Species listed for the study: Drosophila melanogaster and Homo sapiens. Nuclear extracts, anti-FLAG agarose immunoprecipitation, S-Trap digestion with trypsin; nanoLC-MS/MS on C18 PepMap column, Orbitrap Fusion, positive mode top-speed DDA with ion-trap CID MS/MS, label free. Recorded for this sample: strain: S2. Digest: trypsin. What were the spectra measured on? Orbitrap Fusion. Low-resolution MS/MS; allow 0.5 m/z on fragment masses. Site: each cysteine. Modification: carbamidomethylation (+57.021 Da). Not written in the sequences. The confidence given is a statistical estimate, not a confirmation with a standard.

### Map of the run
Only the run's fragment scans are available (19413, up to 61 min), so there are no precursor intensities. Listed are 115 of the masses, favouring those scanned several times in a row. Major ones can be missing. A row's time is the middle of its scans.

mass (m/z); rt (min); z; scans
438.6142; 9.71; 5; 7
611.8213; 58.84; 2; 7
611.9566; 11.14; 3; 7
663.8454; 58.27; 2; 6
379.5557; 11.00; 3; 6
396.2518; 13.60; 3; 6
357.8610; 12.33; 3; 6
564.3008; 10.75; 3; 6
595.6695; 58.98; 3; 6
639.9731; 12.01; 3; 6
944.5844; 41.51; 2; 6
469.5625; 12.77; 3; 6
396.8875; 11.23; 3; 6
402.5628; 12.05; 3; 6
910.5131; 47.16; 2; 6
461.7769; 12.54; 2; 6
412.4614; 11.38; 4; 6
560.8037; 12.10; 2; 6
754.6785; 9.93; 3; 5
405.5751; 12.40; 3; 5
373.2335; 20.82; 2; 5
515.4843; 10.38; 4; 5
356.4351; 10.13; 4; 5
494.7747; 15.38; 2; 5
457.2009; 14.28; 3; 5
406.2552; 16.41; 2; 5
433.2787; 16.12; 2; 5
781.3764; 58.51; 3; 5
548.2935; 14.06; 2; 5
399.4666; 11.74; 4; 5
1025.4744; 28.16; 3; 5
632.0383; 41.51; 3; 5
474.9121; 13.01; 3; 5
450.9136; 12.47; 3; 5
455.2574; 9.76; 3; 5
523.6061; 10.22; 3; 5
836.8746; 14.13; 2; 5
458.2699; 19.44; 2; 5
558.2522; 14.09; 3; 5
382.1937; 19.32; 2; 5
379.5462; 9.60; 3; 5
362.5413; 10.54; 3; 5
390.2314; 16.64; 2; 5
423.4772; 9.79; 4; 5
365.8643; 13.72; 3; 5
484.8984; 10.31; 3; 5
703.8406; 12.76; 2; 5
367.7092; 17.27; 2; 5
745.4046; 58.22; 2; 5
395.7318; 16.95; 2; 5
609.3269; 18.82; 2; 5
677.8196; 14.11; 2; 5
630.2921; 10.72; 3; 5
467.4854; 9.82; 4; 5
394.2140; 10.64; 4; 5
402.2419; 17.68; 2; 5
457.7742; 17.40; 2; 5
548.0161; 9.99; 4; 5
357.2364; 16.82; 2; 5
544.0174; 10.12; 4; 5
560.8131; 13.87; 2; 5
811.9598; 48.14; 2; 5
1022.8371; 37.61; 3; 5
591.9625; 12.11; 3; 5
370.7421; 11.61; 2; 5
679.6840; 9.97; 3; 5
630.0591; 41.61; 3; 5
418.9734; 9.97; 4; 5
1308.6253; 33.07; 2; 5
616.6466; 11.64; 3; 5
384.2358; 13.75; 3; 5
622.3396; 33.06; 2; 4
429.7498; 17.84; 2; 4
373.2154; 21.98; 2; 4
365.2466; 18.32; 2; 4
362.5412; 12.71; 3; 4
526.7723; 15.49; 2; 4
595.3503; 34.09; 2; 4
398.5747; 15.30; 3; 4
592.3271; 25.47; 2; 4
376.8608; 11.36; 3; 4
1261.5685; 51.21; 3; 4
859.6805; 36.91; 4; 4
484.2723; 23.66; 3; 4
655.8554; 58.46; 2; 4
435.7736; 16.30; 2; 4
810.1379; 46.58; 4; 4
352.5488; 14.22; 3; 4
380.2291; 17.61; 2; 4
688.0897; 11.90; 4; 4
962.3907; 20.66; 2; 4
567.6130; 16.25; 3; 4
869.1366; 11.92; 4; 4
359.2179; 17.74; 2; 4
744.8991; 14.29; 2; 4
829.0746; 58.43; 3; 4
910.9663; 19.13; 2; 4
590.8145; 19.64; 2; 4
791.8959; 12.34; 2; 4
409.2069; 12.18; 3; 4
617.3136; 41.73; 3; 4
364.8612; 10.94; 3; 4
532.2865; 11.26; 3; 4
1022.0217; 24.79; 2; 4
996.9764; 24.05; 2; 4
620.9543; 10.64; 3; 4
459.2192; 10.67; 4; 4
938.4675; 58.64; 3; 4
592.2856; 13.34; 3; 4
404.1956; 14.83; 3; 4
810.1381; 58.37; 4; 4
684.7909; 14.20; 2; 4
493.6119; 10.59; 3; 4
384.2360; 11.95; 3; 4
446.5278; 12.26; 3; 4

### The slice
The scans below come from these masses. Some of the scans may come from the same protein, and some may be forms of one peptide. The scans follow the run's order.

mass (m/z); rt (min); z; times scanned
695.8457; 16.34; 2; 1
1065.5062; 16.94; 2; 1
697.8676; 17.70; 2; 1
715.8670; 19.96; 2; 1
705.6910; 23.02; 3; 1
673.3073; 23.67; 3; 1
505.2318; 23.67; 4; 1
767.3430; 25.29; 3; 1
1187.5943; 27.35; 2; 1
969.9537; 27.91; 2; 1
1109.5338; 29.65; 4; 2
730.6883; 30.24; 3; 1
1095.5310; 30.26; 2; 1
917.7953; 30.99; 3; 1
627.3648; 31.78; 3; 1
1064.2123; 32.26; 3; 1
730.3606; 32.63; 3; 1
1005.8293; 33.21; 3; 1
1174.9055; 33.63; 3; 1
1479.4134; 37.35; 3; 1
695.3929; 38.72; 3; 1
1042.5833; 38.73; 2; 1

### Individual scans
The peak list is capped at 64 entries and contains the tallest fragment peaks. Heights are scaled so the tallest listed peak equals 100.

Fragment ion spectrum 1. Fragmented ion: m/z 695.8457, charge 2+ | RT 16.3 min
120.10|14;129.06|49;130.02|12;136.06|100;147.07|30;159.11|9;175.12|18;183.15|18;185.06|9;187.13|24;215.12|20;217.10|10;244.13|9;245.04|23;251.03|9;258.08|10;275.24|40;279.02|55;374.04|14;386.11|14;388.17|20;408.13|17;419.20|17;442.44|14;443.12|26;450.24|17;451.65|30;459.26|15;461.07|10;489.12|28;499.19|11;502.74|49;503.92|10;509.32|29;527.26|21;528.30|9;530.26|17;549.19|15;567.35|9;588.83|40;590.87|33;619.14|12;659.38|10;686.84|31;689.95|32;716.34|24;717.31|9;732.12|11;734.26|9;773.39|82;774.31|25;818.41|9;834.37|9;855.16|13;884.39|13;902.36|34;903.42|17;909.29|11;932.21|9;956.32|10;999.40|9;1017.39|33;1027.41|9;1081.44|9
Hits:
1. [Gln->pyro-Glu]-QVYDEGGEAAIKK (high)
Protein: DnaJ-like-2, isoform A (Droj2, Q9VFV9)
Peak identities: 136.06 Imm-Y | 773.39 y8 | 129.06 y1-H2O | 275.24 y2 | 902.36 y9 | 1017.39 y10 | 590.87 y11²⁺ | 686.84 precursor-H2O²⁺ | 147.07 y1 | 451.65 y9²⁺ | 509.32 y10²⁺ | 489.12 b4 | 774.31 y8 iso1 | 716.34 y7 | 388.17 y3 | 903.42 y9 iso1 | 530.26 y5 | 459.26 y4 | 374.04 b3 | 884.39 y9-H2O | 732.12 b7 | 461.07 a4 | 659.38 y6 | 258.08 y2-NH3 | 717.31 y7 iso1 | 999.40 y10-H2O | 932.21 b9

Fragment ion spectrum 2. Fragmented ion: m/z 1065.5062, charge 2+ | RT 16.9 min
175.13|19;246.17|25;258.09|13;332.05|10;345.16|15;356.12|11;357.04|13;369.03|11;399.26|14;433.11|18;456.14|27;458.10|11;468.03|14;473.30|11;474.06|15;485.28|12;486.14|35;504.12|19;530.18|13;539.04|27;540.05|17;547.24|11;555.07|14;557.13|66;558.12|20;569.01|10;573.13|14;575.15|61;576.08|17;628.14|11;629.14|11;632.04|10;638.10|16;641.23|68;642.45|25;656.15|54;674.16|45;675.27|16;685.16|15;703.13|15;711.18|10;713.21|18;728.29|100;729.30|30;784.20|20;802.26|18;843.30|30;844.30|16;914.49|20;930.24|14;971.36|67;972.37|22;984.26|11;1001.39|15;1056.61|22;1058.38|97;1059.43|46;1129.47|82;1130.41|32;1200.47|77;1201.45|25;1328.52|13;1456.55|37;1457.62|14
Hits:
1. TSEDAAVGAQAASGADSPAQVAR (high)
Protein: RNA polymerase II-associated factor 1 homolog (atms, Q9VN55)
Peak identities: 728.29 y7 | 1058.38 y11 | 1129.47 y12 | 1200.47 y13 | 641.23 y6 | 971.36 y10 | 557.13 b6-H2O | 575.15 b6 | 656.15 b7-H2O | 1059.43 y11 iso1 | 674.16 b7 | 1456.55 y16 | 486.14 b5-H2O | 1130.41 y12 iso1 | 843.30 y8 | 729.30 y7 iso1 | 456.14 y4-NH3 | 1201.45 y13 iso1 | 246.17 y2 | 972.37 y10 iso1 | 1056.61 precursor-H2O²⁺ | 558.12 b6-H2O iso1 | 784.20 b9-H2O | 914.49 y9 | 175.13 y1 | 504.12 b5 | 433.11 b4 | 713.21 b8-H2O | 802.26 b9 | 576.08 b6 iso1 | 844.30 y8 iso1 | 675.27 b7 iso1 | 1001.39 b11 | 703.13 a8 | 345.16 y3 | 1457.62 y16 iso1 | 930.24 b10 | 1328.52 y14 | 984.26 b11-NH3 | 473.30 y4 | 711.18 y7-NH3

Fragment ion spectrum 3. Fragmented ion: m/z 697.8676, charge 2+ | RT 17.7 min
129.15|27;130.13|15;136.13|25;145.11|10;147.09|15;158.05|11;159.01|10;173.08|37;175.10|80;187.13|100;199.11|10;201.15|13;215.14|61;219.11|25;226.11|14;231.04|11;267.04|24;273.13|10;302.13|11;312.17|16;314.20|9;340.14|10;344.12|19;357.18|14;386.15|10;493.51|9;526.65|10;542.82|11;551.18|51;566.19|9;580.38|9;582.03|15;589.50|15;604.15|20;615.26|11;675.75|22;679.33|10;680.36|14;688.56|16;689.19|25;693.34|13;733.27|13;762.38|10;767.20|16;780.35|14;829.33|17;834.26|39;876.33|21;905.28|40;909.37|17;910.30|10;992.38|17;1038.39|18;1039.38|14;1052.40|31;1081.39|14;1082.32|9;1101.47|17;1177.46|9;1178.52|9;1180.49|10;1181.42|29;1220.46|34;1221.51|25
Hits:
1. SLREETLYLDR (high)
Protein: RNA polymerase II-associated factor 1 homolog (atms, Q9VN55)
Peak identities: 175.10 y1 | 173.08 a2 | 1220.46 b10 | 1221.51 b10 iso1 | 1038.39 y8 | 909.37 y7 | 992.38 b8 | 829.33 b7 | 1039.38 y8 iso1 | 357.18 b3 | 780.35 y6 | 201.15 b2 | 615.26 b5 | 386.15 y3-NH3 | 340.14 b3-NH3 | 910.30 y7 iso1 | 679.33 y5 | 566.19 y4 | 1177.46 y9-NH3

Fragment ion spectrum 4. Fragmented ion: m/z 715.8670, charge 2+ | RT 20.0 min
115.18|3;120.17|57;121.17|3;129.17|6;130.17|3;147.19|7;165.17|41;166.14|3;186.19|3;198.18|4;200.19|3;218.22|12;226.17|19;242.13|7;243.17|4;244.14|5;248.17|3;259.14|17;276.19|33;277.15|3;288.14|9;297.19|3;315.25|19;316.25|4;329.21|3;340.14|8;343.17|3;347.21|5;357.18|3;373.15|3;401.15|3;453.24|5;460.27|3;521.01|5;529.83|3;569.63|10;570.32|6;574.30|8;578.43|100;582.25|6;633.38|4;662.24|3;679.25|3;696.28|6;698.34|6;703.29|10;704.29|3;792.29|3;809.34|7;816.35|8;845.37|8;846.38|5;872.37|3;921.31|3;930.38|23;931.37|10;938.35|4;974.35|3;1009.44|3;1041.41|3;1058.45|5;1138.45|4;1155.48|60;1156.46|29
Hits:
1. FQPQNLENIEAK (high)
Protein: RNA polymerase II-associated factor 1 homolog (atms, Q9VN55)
Peak identities: 578.43 y10²⁺ | 1155.48 y10 | 276.19 b2 | 1156.46 y10 iso1 | 930.38 y8 | 259.14 b2-NH3 | 218.22 y2 | 703.29 y6 | 931.37 y8 iso1 | 574.30 y5 | 816.35 y7 | 147.19 y1 | 1058.45 y9 | 347.21 y3 | 1138.45 y10-NH3 | 704.29 y6 iso1 | 329.21 y3-H2O | 1041.41 y9-NH3 | 248.17 a2 | 460.27 y4 | 373.15 b3 | 200.19 y2-H2O | 529.83 y9²⁺

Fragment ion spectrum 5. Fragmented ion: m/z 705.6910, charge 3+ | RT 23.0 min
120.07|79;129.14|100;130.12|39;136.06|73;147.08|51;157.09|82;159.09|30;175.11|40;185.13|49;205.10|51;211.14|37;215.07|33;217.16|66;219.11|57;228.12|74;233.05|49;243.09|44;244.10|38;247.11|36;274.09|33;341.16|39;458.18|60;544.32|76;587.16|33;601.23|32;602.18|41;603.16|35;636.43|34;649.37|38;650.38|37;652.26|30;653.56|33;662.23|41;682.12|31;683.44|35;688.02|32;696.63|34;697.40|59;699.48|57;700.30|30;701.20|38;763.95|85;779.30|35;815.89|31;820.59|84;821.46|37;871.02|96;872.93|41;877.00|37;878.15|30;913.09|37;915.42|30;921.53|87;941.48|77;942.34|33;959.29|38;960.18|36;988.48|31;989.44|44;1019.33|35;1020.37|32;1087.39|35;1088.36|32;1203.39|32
Hits:
1. DGTTTLNLVIKEENEGPER (high)
Protein: Bromodomain containing 7/9 (Brd7-9, Q9VLX2)
Peak identities: 871.02 y15²⁺ | 921.53 y16²⁺ | 763.95 y13²⁺ | 820.59 y14²⁺ | 157.09 y1-H2O | 544.32 y9²⁺ | 458.18 y4 | 175.11 y1 | 701.20 y6 | 959.29 y8 | 1087.39 y9 | 274.09 b3 | 587.16 y5 | 601.23 y10²⁺ | 915.42 b9

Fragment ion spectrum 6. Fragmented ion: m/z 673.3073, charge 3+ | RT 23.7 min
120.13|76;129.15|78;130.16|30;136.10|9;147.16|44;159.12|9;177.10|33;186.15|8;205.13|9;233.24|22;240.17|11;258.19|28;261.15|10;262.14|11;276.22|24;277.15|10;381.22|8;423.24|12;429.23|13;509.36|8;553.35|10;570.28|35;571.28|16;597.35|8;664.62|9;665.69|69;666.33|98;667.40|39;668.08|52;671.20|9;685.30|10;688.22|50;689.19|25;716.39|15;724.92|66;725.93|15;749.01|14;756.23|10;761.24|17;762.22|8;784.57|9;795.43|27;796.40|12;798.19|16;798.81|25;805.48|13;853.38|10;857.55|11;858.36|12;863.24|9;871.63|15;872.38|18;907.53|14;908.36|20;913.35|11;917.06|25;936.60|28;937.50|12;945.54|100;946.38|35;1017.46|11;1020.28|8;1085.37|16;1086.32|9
Hits:
1. KGGADSGDFRNPMDFFEK (high)
Protein: DnaJ-like-2, isoform A (Droj2, Q9VFV9)
Peak identities: 945.54 y17²⁺ | 129.15 y1-H2O | 120.13 Imm-F | 665.69 y10²⁺ | 724.92 b14²⁺ | 688.22 b8 | 147.16 y1 | 570.28 y4 | 936.60 b17²⁺ or y17-H2O²⁺ | 258.19 y2-H2O | 795.43 y13²⁺ | 917.06 y16²⁺ | 798.81 b15²⁺ | 689.19 b8 iso1 | 276.22 y2 | 571.28 y4 iso1 | 429.23 b5 | 423.24 y3 | 913.35 y7 | 553.35 b11²⁺ or y4-NH3 | 685.30 y5 | 671.20 b8-NH3 | 186.15 b2

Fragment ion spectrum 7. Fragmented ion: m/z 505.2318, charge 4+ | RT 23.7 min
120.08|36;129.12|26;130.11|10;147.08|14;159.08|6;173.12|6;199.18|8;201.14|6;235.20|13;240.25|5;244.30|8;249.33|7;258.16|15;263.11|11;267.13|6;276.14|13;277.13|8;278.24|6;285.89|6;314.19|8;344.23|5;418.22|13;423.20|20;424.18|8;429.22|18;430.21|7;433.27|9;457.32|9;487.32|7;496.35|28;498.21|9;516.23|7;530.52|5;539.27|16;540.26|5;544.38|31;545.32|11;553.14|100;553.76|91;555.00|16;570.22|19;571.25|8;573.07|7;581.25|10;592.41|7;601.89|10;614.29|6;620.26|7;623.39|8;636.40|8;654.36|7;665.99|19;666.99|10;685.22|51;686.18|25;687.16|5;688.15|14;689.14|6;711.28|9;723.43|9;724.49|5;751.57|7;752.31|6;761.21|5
Same neutral mass as scan 6, in a different charge state and at about the same time. Recurring here: scan 6's b5, b8, y1, y2, y3, y4, y5 and y10²⁺.
Hits:
1. KGGADSGDFRNPMDFFEK (high)
Protein: DnaJ-like-2, isoform A (Droj2, Q9VFV9)
Peak identities: 553.14 b11²⁺ | 685.22 y5 | 120.08 Imm-F | 544.38 b11-H2O²⁺ | 496.35 b10²⁺ | 129.12 y1-H2O | 686.18 y5 iso1 | 423.20 y3 | 570.22 y4 | 665.99 y10²⁺ | 429.22 b5 | 258.16 y2-H2O | 688.15 b8 | 147.08 y1 | 276.14 y2 | 418.22 b9²⁺ | 601.89 b12²⁺ | 723.43 y11²⁺ | 457.32 y7²⁺ | 498.21 b6-H2O | 571.25 y4 iso1 | 314.19 b4 | 424.18 y3 iso1 | 430.21 b5 iso1 | 592.41 y9²⁺ | 516.23 b6 | 689.14 b8 iso1

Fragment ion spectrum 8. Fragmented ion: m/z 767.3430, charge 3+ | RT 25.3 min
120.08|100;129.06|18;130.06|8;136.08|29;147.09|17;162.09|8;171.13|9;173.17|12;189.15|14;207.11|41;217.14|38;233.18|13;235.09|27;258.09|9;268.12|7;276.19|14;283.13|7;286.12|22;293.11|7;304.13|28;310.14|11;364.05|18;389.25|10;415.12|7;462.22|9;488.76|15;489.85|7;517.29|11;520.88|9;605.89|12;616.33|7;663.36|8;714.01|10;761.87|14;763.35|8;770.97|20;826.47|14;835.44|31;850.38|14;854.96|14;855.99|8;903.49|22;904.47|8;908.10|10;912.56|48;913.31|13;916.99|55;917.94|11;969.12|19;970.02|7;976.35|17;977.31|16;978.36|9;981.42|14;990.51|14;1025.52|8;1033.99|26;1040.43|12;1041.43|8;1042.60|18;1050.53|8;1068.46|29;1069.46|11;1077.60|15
Hits:
1. TDFIN[Deamidated]GELYKEEEEYEYK (fairly high)
Protein: RNA polymerase II-associated factor 1 homolog (atms, Q9VN55)
Peak identities: 120.08 Imm-F | 912.56 y14²⁺ | 217.14 b2 | 136.08 Imm-Y | 1068.46 b17-H2O²⁺ | 969.12 y15²⁺ | 129.06 y1-H2O | 1042.60 y16²⁺ | 364.05 b3 | 147.09 y1 | 1077.60 b17²⁺ | 826.47 y12²⁺ | 854.96 y13²⁺ | 761.87 y11²⁺ | 189.15 a2 | 310.14 y2 | 293.11 y2-NH3

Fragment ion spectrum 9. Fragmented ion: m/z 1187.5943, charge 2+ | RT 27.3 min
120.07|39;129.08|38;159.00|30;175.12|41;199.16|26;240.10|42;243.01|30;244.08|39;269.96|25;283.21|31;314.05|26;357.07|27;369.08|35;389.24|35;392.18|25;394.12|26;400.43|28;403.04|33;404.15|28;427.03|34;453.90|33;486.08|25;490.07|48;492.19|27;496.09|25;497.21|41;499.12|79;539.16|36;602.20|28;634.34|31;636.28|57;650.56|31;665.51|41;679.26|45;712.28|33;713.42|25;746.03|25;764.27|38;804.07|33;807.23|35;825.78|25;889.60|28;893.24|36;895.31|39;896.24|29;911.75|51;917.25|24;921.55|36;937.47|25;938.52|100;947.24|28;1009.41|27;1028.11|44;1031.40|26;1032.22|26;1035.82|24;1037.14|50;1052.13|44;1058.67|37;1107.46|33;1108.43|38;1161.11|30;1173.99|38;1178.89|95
Hits:
1. GKDVVHQMSVQLEELYNGATR (fairly high)
Protein: DnaJ-like-2, isoform A (Droj2, Q9VFV9)
Peak identities: 938.52 y16²⁺ | 1178.89 precursor-H2O²⁺ | 499.12 b5 | 636.28 b6 | 175.12 y1 | 895.31 b8 | 764.27 b7

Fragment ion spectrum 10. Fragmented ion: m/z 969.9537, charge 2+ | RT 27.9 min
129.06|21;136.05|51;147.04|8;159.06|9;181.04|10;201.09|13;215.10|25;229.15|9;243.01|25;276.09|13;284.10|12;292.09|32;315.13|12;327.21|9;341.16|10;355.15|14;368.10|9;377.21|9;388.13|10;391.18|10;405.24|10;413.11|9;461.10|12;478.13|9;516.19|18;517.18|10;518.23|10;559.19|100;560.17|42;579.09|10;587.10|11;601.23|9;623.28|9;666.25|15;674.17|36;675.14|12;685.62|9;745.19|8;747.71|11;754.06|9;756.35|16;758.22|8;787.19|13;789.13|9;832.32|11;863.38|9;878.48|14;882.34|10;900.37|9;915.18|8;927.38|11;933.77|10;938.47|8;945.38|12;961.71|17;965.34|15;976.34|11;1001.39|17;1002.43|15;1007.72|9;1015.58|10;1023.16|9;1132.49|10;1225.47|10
Hits:
1. ELYQADSMTLLDPADEK (high)
Protein: RNA polymerase II-associated factor 1 homolog (atms, Q9VN55)
Peak identities: 559.19 y5 | 136.05 Imm-Y | 560.17 y5 iso1 | 674.17 y6 | 215.10 a2 | 243.01 b2 | 129.06 y1-H2O | 516.19 b4-H2O | 1001.39 y9 | 276.09 y2 | 787.19 y7 | 675.14 y6 iso1 | 587.10 b5-H2O | 388.13 b3-H2O | 1132.49 y10 | 882.34 y8-H2O | 391.18 y3 | 900.37 y8 | 147.04 y1

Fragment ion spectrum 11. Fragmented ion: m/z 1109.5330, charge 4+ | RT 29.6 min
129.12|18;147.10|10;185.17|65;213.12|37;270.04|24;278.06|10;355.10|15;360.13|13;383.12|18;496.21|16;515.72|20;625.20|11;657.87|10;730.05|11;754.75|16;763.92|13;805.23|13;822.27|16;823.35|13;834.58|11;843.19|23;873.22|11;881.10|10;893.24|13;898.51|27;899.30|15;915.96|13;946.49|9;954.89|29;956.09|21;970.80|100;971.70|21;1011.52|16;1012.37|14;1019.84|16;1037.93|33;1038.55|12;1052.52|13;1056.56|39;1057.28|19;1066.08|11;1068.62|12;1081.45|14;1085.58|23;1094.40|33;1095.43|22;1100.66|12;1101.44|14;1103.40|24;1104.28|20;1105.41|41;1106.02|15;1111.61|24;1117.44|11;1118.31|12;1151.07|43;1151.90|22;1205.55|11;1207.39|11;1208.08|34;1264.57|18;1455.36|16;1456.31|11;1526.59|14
Hits:
1. IVFTGEGDHEPESQPGDIIILLDEKEHSTFAHAGQDLMMK (high)
Protein: DnaJ-like-2, isoform A (Droj2, Q9VFV9)
Peak identities: 970.80 y26³⁺ | 185.17 a2 | 1151.07 y20²⁺ | 1105.41 precursor-H2O⁴⁺ | 213.12 b2 | 1208.08 y21²⁺ | 1037.93 y18²⁺ | 1094.40 y19²⁺ | 954.89 b18²⁺ or b26³⁺ | 898.51 b17²⁺ | 515.72 y9²⁺ | 129.12 y1-H2O | 383.12 y6²⁺ | 1264.57 y22²⁺ | 822.27 y7 | 1455.36 y26²⁺ | 1011.52 b19²⁺ | 1101.44 y10 | 1526.59 b14 | 893.24 y8 | 360.13 b3 | 915.96 y16²⁺ | 763.92 b14²⁺ | 1205.55 b33³⁺ | 278.06 y2 | 881.10 y23³⁺ | 147.10 y1

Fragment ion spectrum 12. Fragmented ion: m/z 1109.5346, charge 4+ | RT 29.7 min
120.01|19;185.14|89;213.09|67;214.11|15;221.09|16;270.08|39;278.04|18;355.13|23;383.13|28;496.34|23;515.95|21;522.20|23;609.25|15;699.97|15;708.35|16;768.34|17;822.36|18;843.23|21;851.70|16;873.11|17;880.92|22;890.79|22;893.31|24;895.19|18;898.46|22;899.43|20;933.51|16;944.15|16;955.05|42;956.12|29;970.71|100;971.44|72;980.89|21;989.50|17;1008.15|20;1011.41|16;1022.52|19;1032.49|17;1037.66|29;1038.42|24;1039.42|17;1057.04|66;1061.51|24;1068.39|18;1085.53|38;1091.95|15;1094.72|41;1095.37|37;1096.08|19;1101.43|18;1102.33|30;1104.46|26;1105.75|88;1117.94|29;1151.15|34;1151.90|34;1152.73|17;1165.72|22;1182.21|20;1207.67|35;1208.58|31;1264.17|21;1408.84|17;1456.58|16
Same precursor as scan 11 and at about the same time. The peaks in common include scan 11's y9²⁺, y10, y19²⁺, y20²⁺, y21²⁺, y22²⁺, y23³⁺ and y26³⁺.
Hits:
1. IVFTGEGDHEPESQPGDIIILLDEKEHSTFAHAGQDLMMK (high)
Protein: DnaJ-like-2, isoform A (Droj2, Q9VFV9)
Peak identities: 970.71 y26³⁺ | 185.14 a2 | 213.09 b2 | 955.05 b18²⁺ or b26³⁺ | 1094.72 y19²⁺ | 1085.53 b10 or y29³⁺ | 1207.67 y21²⁺ | 1151.15 y20²⁺ | 383.13 y6²⁺ | 893.31 y8 | 522.20 y4 | 898.46 b17²⁺ | 880.92 y23³⁺ | 1264.17 y22²⁺ | 515.95 y9²⁺ | 843.23 y22³⁺ | 120.01 Imm-F | 822.36 y7 | 1068.39 b20²⁺ or b10-NH3 | 1101.43 y10 | 278.04 y2 | 1011.41 b19²⁺ | 699.97 b13²⁺

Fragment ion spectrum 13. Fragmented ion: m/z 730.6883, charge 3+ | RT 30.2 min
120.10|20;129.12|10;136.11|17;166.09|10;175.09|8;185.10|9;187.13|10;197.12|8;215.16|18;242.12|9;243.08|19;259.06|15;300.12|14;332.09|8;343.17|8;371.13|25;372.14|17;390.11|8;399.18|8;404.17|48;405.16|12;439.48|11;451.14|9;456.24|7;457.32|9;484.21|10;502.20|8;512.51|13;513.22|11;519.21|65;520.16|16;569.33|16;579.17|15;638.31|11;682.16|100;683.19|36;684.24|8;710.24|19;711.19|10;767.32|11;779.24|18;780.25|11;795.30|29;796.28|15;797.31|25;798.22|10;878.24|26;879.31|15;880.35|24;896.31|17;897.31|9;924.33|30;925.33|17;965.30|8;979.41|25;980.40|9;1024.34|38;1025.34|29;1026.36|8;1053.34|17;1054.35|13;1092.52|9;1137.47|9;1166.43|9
Hits:
1. DVVHQMSVQLEELYN[Deamidated]GATR (fairly high)
Protein: DnaJ-like-2, isoform A (Droj2, Q9VFV9)
Peak identities: 682.16 y6 | 519.21 y5 | 404.17 y4 | 1024.34 b9 | 683.19 y6 iso1 | 924.33 y8 | 795.30 y7 | 1025.34 b9 iso1 | 878.24 b8-H2O | 797.31 b7 | 710.24 b6 | 779.24 b7-H2O | 215.16 b2 | 136.11 Imm-Y | 896.31 b8 | 925.33 y8 iso1 | 1053.34 y9 | 520.16 y5 iso1 | 569.33 b10²⁺ | 796.28 y7 iso1 | 579.17 b5 | 259.06 y2-NH3 | 1054.35 y9 iso1 | 512.51 b9²⁺ | 405.16 y4 iso1 | 798.22 b7 iso1 | 711.19 b6 iso1 | 1137.47 b10 | 451.14 b4 | 1166.43 y10 | 897.31 b8 iso1 | 399.18 b7²⁺ | 502.20 y5-NH3 | 175.09 y1 | 197.12 b2-H2O

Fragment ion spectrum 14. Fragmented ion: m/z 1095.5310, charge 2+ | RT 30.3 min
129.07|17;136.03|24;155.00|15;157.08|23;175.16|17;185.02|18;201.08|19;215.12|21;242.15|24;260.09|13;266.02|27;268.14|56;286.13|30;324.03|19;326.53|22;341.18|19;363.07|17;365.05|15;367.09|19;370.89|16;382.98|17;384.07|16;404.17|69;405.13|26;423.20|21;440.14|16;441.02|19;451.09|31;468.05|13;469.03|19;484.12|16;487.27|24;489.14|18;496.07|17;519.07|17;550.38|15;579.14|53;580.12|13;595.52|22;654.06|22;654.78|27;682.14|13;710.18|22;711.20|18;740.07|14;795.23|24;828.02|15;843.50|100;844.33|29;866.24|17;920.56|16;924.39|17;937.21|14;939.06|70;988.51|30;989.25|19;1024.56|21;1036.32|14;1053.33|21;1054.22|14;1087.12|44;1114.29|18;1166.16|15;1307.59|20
Same neutral mass as scan 13, at another charge and at about the same time. The peaks in common include scan 13's b5, b6, y4, y5, y6, y7, y8 and y9.
Hits:
1. DVVHQMSVQLEELYN[Deamidated]GATR (high)
Protein: DnaJ-like-2, isoform A (Droj2, Q9VFV9)
Peak identities: 939.06 y16²⁺ | 404.17 y4 | 579.14 b5 | 451.09 b4 | 286.13 a3 | 988.51 y17²⁺ | 405.13 y4 iso1 | 136.03 Imm-Y | 795.23 y7 | 710.18 b6 | 423.20 a4 | 215.12 b2 | 1053.33 y9 | 519.07 y5 | 924.39 y8 | 1036.32 y9-NH3 | 1054.22 y9 iso1 | 682.14 y6 | 580.12 b5 iso1

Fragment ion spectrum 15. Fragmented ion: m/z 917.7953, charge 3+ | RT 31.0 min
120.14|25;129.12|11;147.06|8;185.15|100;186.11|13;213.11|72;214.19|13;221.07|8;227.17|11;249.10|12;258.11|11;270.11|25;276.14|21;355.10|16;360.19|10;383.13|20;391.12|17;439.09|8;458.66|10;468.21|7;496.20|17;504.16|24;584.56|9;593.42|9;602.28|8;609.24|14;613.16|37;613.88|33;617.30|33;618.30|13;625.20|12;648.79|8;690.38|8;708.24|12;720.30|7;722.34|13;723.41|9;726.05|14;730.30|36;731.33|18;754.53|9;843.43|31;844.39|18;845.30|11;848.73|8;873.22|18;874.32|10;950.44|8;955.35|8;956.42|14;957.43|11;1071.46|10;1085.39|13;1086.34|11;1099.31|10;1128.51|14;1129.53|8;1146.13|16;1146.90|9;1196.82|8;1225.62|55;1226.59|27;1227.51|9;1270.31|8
Compared with scan 11, this peptide measures about 1683.74 Da lighter. Recurring here: scan 11's b2, b3 and y1. Shifted by that mass, divided by the ion's charge: that scan's y26²⁺ to 613.16 (y11²⁺ here).
Hits:
1. IVFTGEGDHEPESQPGDIIILLDEK (high)
Protein: DnaJ-like-2, isoform A (Droj2, Q9VFV9)
Peak identities: 185.15 a2 | 213.11 b2 | 1225.62 y11 | 613.16 y11²⁺ | 730.30 y6 | 617.30 y5 | 843.43 y7 | 1226.59 y11 iso1 | 120.14 Imm-F | 504.16 y4 | 276.14 y2 | 731.33 y6 iso1 | 844.39 y7 iso1 | 391.12 y3 | 1146.13 y21²⁺ | 1128.51 y10 | 956.42 b9 | 618.30 y5 iso1 | 1085.39 b10 | 258.11 y2-H2O | 129.12 y1-H2O | 1086.34 b10 iso1 | 360.19 b3 | 1071.46 y9 | 1129.53 y10 iso1 | 1270.31 y23²⁺ | 955.35 b18²⁺ | 1196.82 y22²⁺ | 147.06 y1

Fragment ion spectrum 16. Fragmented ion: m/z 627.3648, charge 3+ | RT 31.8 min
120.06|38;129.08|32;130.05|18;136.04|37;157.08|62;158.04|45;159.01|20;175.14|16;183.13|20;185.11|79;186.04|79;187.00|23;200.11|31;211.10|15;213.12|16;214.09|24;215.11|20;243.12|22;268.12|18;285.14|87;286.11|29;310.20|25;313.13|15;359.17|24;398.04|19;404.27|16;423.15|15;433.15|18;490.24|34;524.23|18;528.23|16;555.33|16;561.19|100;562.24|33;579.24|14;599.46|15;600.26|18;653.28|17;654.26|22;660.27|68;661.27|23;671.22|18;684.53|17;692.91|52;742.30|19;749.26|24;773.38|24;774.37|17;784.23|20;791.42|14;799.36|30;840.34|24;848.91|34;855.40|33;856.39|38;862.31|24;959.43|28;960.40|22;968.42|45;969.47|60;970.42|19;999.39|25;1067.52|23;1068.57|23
Hits:
1. GKLPIVNQAGELVAMIAR (high)
Protein: Inosine-5'-monophosphate dehydrogenase (ras, Q07152)
Peak identities: 561.19 y5 | 186.04 b2 | 660.27 y6 | 157.08 y1-H2O | 490.24 y4 | 562.24 y5 iso1 | 959.43 y9 | 359.17 y3 | 773.38 y7 | 661.27 y6 iso1 | 960.40 y9 iso1 | 175.14 y1 | 791.42 y15²⁺

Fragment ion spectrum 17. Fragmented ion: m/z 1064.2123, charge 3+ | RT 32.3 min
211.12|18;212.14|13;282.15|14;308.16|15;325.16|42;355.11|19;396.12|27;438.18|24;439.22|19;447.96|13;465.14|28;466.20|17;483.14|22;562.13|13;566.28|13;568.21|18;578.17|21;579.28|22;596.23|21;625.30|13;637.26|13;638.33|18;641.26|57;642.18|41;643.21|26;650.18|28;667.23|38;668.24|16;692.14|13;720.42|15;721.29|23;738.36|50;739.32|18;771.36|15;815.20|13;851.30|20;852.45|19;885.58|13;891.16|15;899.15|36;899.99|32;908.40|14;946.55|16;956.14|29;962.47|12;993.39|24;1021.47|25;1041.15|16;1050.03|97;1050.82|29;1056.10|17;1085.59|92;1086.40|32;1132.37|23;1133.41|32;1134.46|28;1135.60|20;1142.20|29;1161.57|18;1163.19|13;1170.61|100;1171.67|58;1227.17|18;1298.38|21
Hits:
1. NPLASLAALGLAGMNPASTGGINHTGELSASAAR (high)
Protein: IP17311p (mub, A4IJ59)
Peak identities: 1170.61 y25²⁺ | 1050.03 y22²⁺ | 1085.59 y23²⁺ | 738.36 b8 | 325.16 b3 | 667.23 b7 | 899.15 y19²⁺ | 956.14 y20²⁺ or y31³⁺ | 1142.20 y24²⁺ | 465.14 b5-H2O | 396.12 b4 | 1021.47 b11 or y21²⁺ | 721.29 b8-NH3 or y15²⁺ | 483.14 b5 | 1298.38 y28²⁺ | 596.23 b6 | 578.17 b6-H2O | 851.30 b9 | 1227.17 y26²⁺ | 739.32 b8 iso1 | 668.24 b7 iso1 | 771.36 y16²⁺ | 908.40 b10 | 562.13 y6 | 962.47 y10

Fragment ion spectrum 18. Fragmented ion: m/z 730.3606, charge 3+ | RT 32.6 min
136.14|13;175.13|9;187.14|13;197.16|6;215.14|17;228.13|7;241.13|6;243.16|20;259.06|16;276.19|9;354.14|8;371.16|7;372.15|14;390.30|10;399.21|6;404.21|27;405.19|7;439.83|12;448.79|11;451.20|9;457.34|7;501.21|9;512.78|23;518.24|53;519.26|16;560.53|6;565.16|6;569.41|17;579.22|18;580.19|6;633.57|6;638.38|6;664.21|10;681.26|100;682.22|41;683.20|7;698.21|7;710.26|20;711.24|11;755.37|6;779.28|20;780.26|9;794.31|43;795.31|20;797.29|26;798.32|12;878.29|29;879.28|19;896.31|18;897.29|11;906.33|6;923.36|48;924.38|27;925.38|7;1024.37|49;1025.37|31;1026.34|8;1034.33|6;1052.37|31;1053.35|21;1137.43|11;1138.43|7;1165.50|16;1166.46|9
Against scan 13, the neutral mass is about 0.98 Da lighter. The peaks in common include that scan's b7²⁺, b8, b9, b9²⁺, b10, b10²⁺, y1 and y4.
Hits:
1. DVVHQMSVQLEELYNGATR (high)
Protein: DnaJ-like-2, isoform A (Droj2, Q9VFV9)
Peak identities: 681.26 y6 | 518.24 y5 | 1024.37 b9 | 923.36 y8 | 794.31 y7 | 682.22 y6 iso1 | 1025.37 b9 iso1 | 1052.37 y9 | 878.29 b8-H2O | 924.38 y8 iso1 | 404.21 y4 | 797.29 b7 | 512.78 b9²⁺ | 1053.35 y9 iso1 | 710.26 b6 | 795.31 y7 iso1 | 779.28 b7-H2O | 879.28 b8-H2O iso1 | 579.22 b5 | 896.31 b8 | 569.41 b10²⁺ | 215.14 b2 | 1165.50 y10 | 259.06 y2-NH3 | 519.26 y5 iso1 | 136.14 Imm-Y | 187.14 a2 | 798.32 b7 iso1 | 1137.43 b10 | 711.24 b6 iso1 | 448.79 b8²⁺ | 897.29 b8 iso1 | 664.21 y6-NH3 | 1166.46 y10 iso1 | 451.20 b4 | 276.19 y2 | 175.13 y1 | 501.21 y5-NH3 | 1138.43 b10 iso1 | 405.19 y4 iso1 | 698.21 b12²⁺ | 906.33 y8-NH3 | 580.19 b5 iso1 | 197.16 b2-H2O | 638.38 y11-H2O²⁺ | 1034.33 y9-H2O | 399.21 b7²⁺

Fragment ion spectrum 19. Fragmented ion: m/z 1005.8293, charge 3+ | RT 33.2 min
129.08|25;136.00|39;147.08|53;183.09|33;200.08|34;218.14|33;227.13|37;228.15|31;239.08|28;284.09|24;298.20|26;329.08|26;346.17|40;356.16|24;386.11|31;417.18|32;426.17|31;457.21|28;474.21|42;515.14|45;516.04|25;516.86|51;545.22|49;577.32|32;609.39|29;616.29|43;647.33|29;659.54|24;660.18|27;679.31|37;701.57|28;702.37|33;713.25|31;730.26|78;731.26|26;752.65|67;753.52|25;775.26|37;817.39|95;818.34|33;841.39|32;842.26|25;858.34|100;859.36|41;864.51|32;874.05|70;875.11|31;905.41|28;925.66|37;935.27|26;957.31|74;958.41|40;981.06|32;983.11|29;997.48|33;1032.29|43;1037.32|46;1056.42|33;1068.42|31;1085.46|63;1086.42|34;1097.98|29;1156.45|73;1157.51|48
Hits:
1. THFEPYVDDLTGEEILAQVQNAAQQAK (high)
Protein: Bromodomain containing 7/9 (Brd7-9, Q9VLX2)
Peak identities: 858.34 y8 | 817.39 b14²⁺ | 730.26 y7 | 957.31 y9 | 1156.45 y11 | 874.05 b15²⁺ | 752.65 b13²⁺ | 1085.46 y10 | 147.08 y1 | 545.22 y5 | 1157.51 y11 iso1 | 515.14 b4 | 616.29 y6 | 474.21 y4 | 859.36 y8 iso1 | 346.17 y3 | 958.41 y9 iso1 | 136.00 Imm-Y | 775.26 b6 | 200.08 y2-H2O | 1086.42 y10 iso1 | 218.14 y2 | 386.11 b3 | 609.39 b10²⁺ | 457.21 y4-NH3 | 239.08 b2 | 660.18 b11²⁺ | 731.26 y7 iso1 | 329.08 y3-NH3 | 129.08 y1-H2O

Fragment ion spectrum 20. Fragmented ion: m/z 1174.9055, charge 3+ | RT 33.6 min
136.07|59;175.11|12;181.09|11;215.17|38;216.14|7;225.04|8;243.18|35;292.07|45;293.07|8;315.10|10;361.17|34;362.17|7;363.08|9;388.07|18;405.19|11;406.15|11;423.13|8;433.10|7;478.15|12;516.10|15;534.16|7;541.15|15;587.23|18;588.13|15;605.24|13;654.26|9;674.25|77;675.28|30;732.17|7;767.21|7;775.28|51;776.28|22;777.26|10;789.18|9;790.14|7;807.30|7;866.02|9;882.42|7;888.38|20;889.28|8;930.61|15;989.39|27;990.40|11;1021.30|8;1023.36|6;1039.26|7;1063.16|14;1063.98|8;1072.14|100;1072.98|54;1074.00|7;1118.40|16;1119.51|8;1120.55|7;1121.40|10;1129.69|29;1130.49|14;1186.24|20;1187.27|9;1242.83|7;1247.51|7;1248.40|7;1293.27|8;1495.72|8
Hits:
1. ELYQADSMTLLDPADEKLLEEETLTPTDSVR (high)
Protein: RNA polymerase II-associated factor 1 homolog (atms, Q9VN55)
Peak identities: 1072.14 y19²⁺ | 674.25 y6 | 136.07 Imm-Y | 775.28 y7 | 215.17 a2 | 243.18 b2 | 361.17 y3 | 675.28 y6 iso1 | 1129.69 y20²⁺ or b20-H2O²⁺ | 989.39 y9 | 776.28 y7 iso1 | 888.38 y8 | 1186.24 y21²⁺ | 388.07 b3-H2O or y7²⁺ | 587.23 b5-H2O | 1118.40 y10 | 930.61 y16²⁺ | 516.10 b4-H2O | 1063.16 y19-H2O²⁺ | 605.24 b5 | 175.11 y1 | 990.40 y9 iso1 | 181.09 y3²⁺ | 789.18 b7-H2O | 866.02 y15²⁺ | 1119.51 y10 iso1 | 889.28 y8 iso1 | 225.04 b2-H2O | 1293.27 y23²⁺ | 1495.72 y27²⁺ | 1021.30 b9-H2O | 1248.40 b11-NH3 | 1242.83 y22²⁺ | 534.16 b4 | 807.30 b7 | 1039.26 b9 | 362.17 y3 iso1 | 1023.36 y18²⁺

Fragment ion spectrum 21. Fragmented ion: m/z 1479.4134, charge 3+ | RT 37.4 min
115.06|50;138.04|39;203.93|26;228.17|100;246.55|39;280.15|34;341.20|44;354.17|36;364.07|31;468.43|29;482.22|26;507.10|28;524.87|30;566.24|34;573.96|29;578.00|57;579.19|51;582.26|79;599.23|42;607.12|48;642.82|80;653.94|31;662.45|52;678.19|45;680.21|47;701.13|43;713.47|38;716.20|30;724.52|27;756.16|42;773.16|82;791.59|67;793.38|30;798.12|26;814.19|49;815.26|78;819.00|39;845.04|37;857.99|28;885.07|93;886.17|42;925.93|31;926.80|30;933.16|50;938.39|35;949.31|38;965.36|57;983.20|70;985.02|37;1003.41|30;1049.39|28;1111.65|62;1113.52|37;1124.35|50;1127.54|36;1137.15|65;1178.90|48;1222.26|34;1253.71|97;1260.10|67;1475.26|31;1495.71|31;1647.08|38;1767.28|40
Hits:
1. VQLPELLQQPVALPQLQPVAMEIDESDEQHGGGDLENELR as its M+1 isotope (very low)
2. VQLPELLQQPVALPQLQPVAMEIDESDEQHGGGDLEN[Deamidated]ELR (very low)
3. NVHSAGAAGSRMNFRPGVLSSRQLGLPGPPDVPDHAAYHPFR (very low)
Protein: Bromodomain containing 7/9 (Brd7-9, Q9VLX2), if the peptide is right
Peak identities under the best match: 228.17 b2 | 773.16 y6 | 815.26 y22³⁺ | 1137.15 y20²⁺ | 680.21 b6 | 341.20 b3 | 1222.26 y22²⁺ | 793.38 b7 | 573.96 b10²⁺ | 1049.39 b9

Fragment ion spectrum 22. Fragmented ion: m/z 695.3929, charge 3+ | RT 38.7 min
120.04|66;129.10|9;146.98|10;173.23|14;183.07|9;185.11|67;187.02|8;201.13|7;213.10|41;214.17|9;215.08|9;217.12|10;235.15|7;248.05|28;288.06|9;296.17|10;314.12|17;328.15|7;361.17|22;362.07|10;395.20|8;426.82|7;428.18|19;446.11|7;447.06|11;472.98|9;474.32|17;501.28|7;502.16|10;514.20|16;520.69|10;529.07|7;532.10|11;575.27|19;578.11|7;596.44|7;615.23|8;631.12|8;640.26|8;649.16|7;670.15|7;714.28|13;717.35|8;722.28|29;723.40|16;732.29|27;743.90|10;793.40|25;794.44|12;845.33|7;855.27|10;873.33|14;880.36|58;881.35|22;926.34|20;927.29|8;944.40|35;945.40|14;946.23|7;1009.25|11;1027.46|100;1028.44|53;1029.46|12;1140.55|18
Hits:
1. IVTVSGTTNAIFSAFTLITK (high)
Protein: IP17311p (mub, A4IJ59)
Peak identities: 1027.46 y9 | 185.11 a2 | 120.04 Imm-F | 880.36 y8 | 1028.44 y9 iso1 | 213.10 b2 | 944.40 b10 | 722.28 y6 | 248.05 y2 | 793.40 y7 | 881.35 y8 iso1 | 361.17 y3 | 575.27 y5 | 1140.55 y10 | 474.32 y4 | 314.12 b3 | 723.40 y6 iso1 | 514.20 y9²⁺ | 945.40 b10 iso1 | 873.33 b9 | 714.28 y13²⁺ | 794.44 y7 iso1 | 855.27 b9-H2O | 296.17 b3-H2O | 146.98 y1 | 129.10 y1-H2O | 472.98 b10²⁺ | 288.06 y5²⁺ | 395.20 b4-H2O | 640.26 b7-H2O | 845.33 a9

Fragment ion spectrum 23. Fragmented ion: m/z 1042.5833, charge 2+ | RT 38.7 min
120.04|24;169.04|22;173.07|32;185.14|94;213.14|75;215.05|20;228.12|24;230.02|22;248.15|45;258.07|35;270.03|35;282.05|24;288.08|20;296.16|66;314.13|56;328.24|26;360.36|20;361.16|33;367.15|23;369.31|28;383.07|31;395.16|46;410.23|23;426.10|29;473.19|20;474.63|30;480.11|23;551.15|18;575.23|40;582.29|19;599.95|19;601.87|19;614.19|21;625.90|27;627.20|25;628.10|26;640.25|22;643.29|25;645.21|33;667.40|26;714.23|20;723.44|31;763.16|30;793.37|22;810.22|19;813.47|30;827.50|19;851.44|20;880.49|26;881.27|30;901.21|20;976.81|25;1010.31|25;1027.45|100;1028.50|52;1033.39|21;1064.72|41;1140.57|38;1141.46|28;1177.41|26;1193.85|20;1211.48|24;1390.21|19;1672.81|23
The same neutral mass as scan 22, in a different charge state and at about the same time. Shared peaks include scan 22's y2, y3, y5, y7, y8, y9, y10 and y13²⁺.
Hits:
1. IVTVSGTTNAIFSAFTLITK (high)
Protein: IP17311p (mub, A4IJ59)
Peak identities: 1027.45 y9 | 185.14 a2 | 213.14 b2 | 296.16 b3-H2O | 314.13 b3 | 1028.50 y9 iso1 | 395.16 b4-H2O | 248.15 y2 | 575.23 y5 | 1140.57 y10 | 361.16 y3 | 1141.46 y10 iso1 | 880.49 y8 | 120.04 Imm-F | 1211.48 y11 | 793.37 y7 | 230.02 y2-H2O | 640.25 b7-H2O | 1033.39 precursor-H2O²⁺ | 714.23 y13²⁺ | 827.50 y16-H2O²⁺

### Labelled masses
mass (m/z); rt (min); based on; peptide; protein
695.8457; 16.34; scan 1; [Gln->pyro-Glu]-QVYDEGGEAAIKK; Droj2
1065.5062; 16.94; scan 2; TSEDAAVGAQAASGADSPAQVAR; atms
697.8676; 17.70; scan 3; SLREETLYLDR; atms
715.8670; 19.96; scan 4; FQPQNLENIEAK; atms
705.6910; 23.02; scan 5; DGTTTLNLVIKEENEGPER; Brd7-9
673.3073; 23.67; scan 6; KGGADSGDFRNPMDFFEK; Droj2
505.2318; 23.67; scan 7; KGGADSGDFRNPMDFFEK; Droj2
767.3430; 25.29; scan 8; TDFIN[Deamidated]GELYKEEEEYEYK; atms
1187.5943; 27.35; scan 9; GKDVVHQMSVQLEELYNGATR; Droj2
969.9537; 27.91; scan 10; ELYQADSMTLLDPADEK; atms
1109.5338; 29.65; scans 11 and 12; IVFTGEGDHEPESQPGDIIILLDEKEHSTFAHAGQDLMMK; Droj2
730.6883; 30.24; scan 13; DVVHQMSVQLEELYN[Deamidated]GATR; Droj2
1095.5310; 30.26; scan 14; DVVHQMSVQLEELYN[Deamidated]GATR; Droj2
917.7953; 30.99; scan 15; IVFTGEGDHEPESQPGDIIILLDEK; Droj2
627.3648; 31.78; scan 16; GKLPIVNQAGELVAMIAR; ras
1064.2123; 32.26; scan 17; NPLASLAALGLAGMNPASTGGINHTGELSASAAR; mub
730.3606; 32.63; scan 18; DVVHQMSVQLEELYNGATR; Droj2
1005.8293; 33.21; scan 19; THFEPYVDDLTGEEILAQVQNAAQQAK; Brd7-9
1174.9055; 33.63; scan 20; ELYQADSMTLLDPADEKLLEEETLTPTDSVR; atms
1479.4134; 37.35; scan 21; VQLPELLQQPVALPQLQPVAMEIDESDEQHGGGDLENELR as its M+1 isotope (only a guess); Brd7-9, if the peptide is right
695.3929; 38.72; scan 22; IVTVSGTTNAIFSAFTLITK; mub
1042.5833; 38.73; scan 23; IVTVSGTTNAIFSAFTLITK; mub

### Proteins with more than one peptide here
- Scans 1, 6, 7, 9, 11, 12, 13, 14, 15 and 18: 6 peptides of DnaJ-like-2, isoform A (Droj2, Q9VFV9). These scans cover residues 62-91, 110-130 and 228-267 of its 403 residues.
- Scans 2, 3, 4, 8, 10 and 20: 6 peptides of RNA polymerase II-associated factor 1 homolog (atms, Q9VN55). These scans cover residues 89-119, 143-154, 162-172, 273-290 and 397-419 of its 538 residues.
- Scans 5 and 19: 2 peptides of Bromodomain containing 7/9 (Brd7-9, Q9VLX2). These scans cover residues 451-477 and 497-515 of its 861 residues. Scan 21 may belong here too.
- Scans 17, 22 and 23: 2 peptides of IP17311p (mub, A4IJ59). These scans cover residues 68-87 and 217-250 of its 557 residues.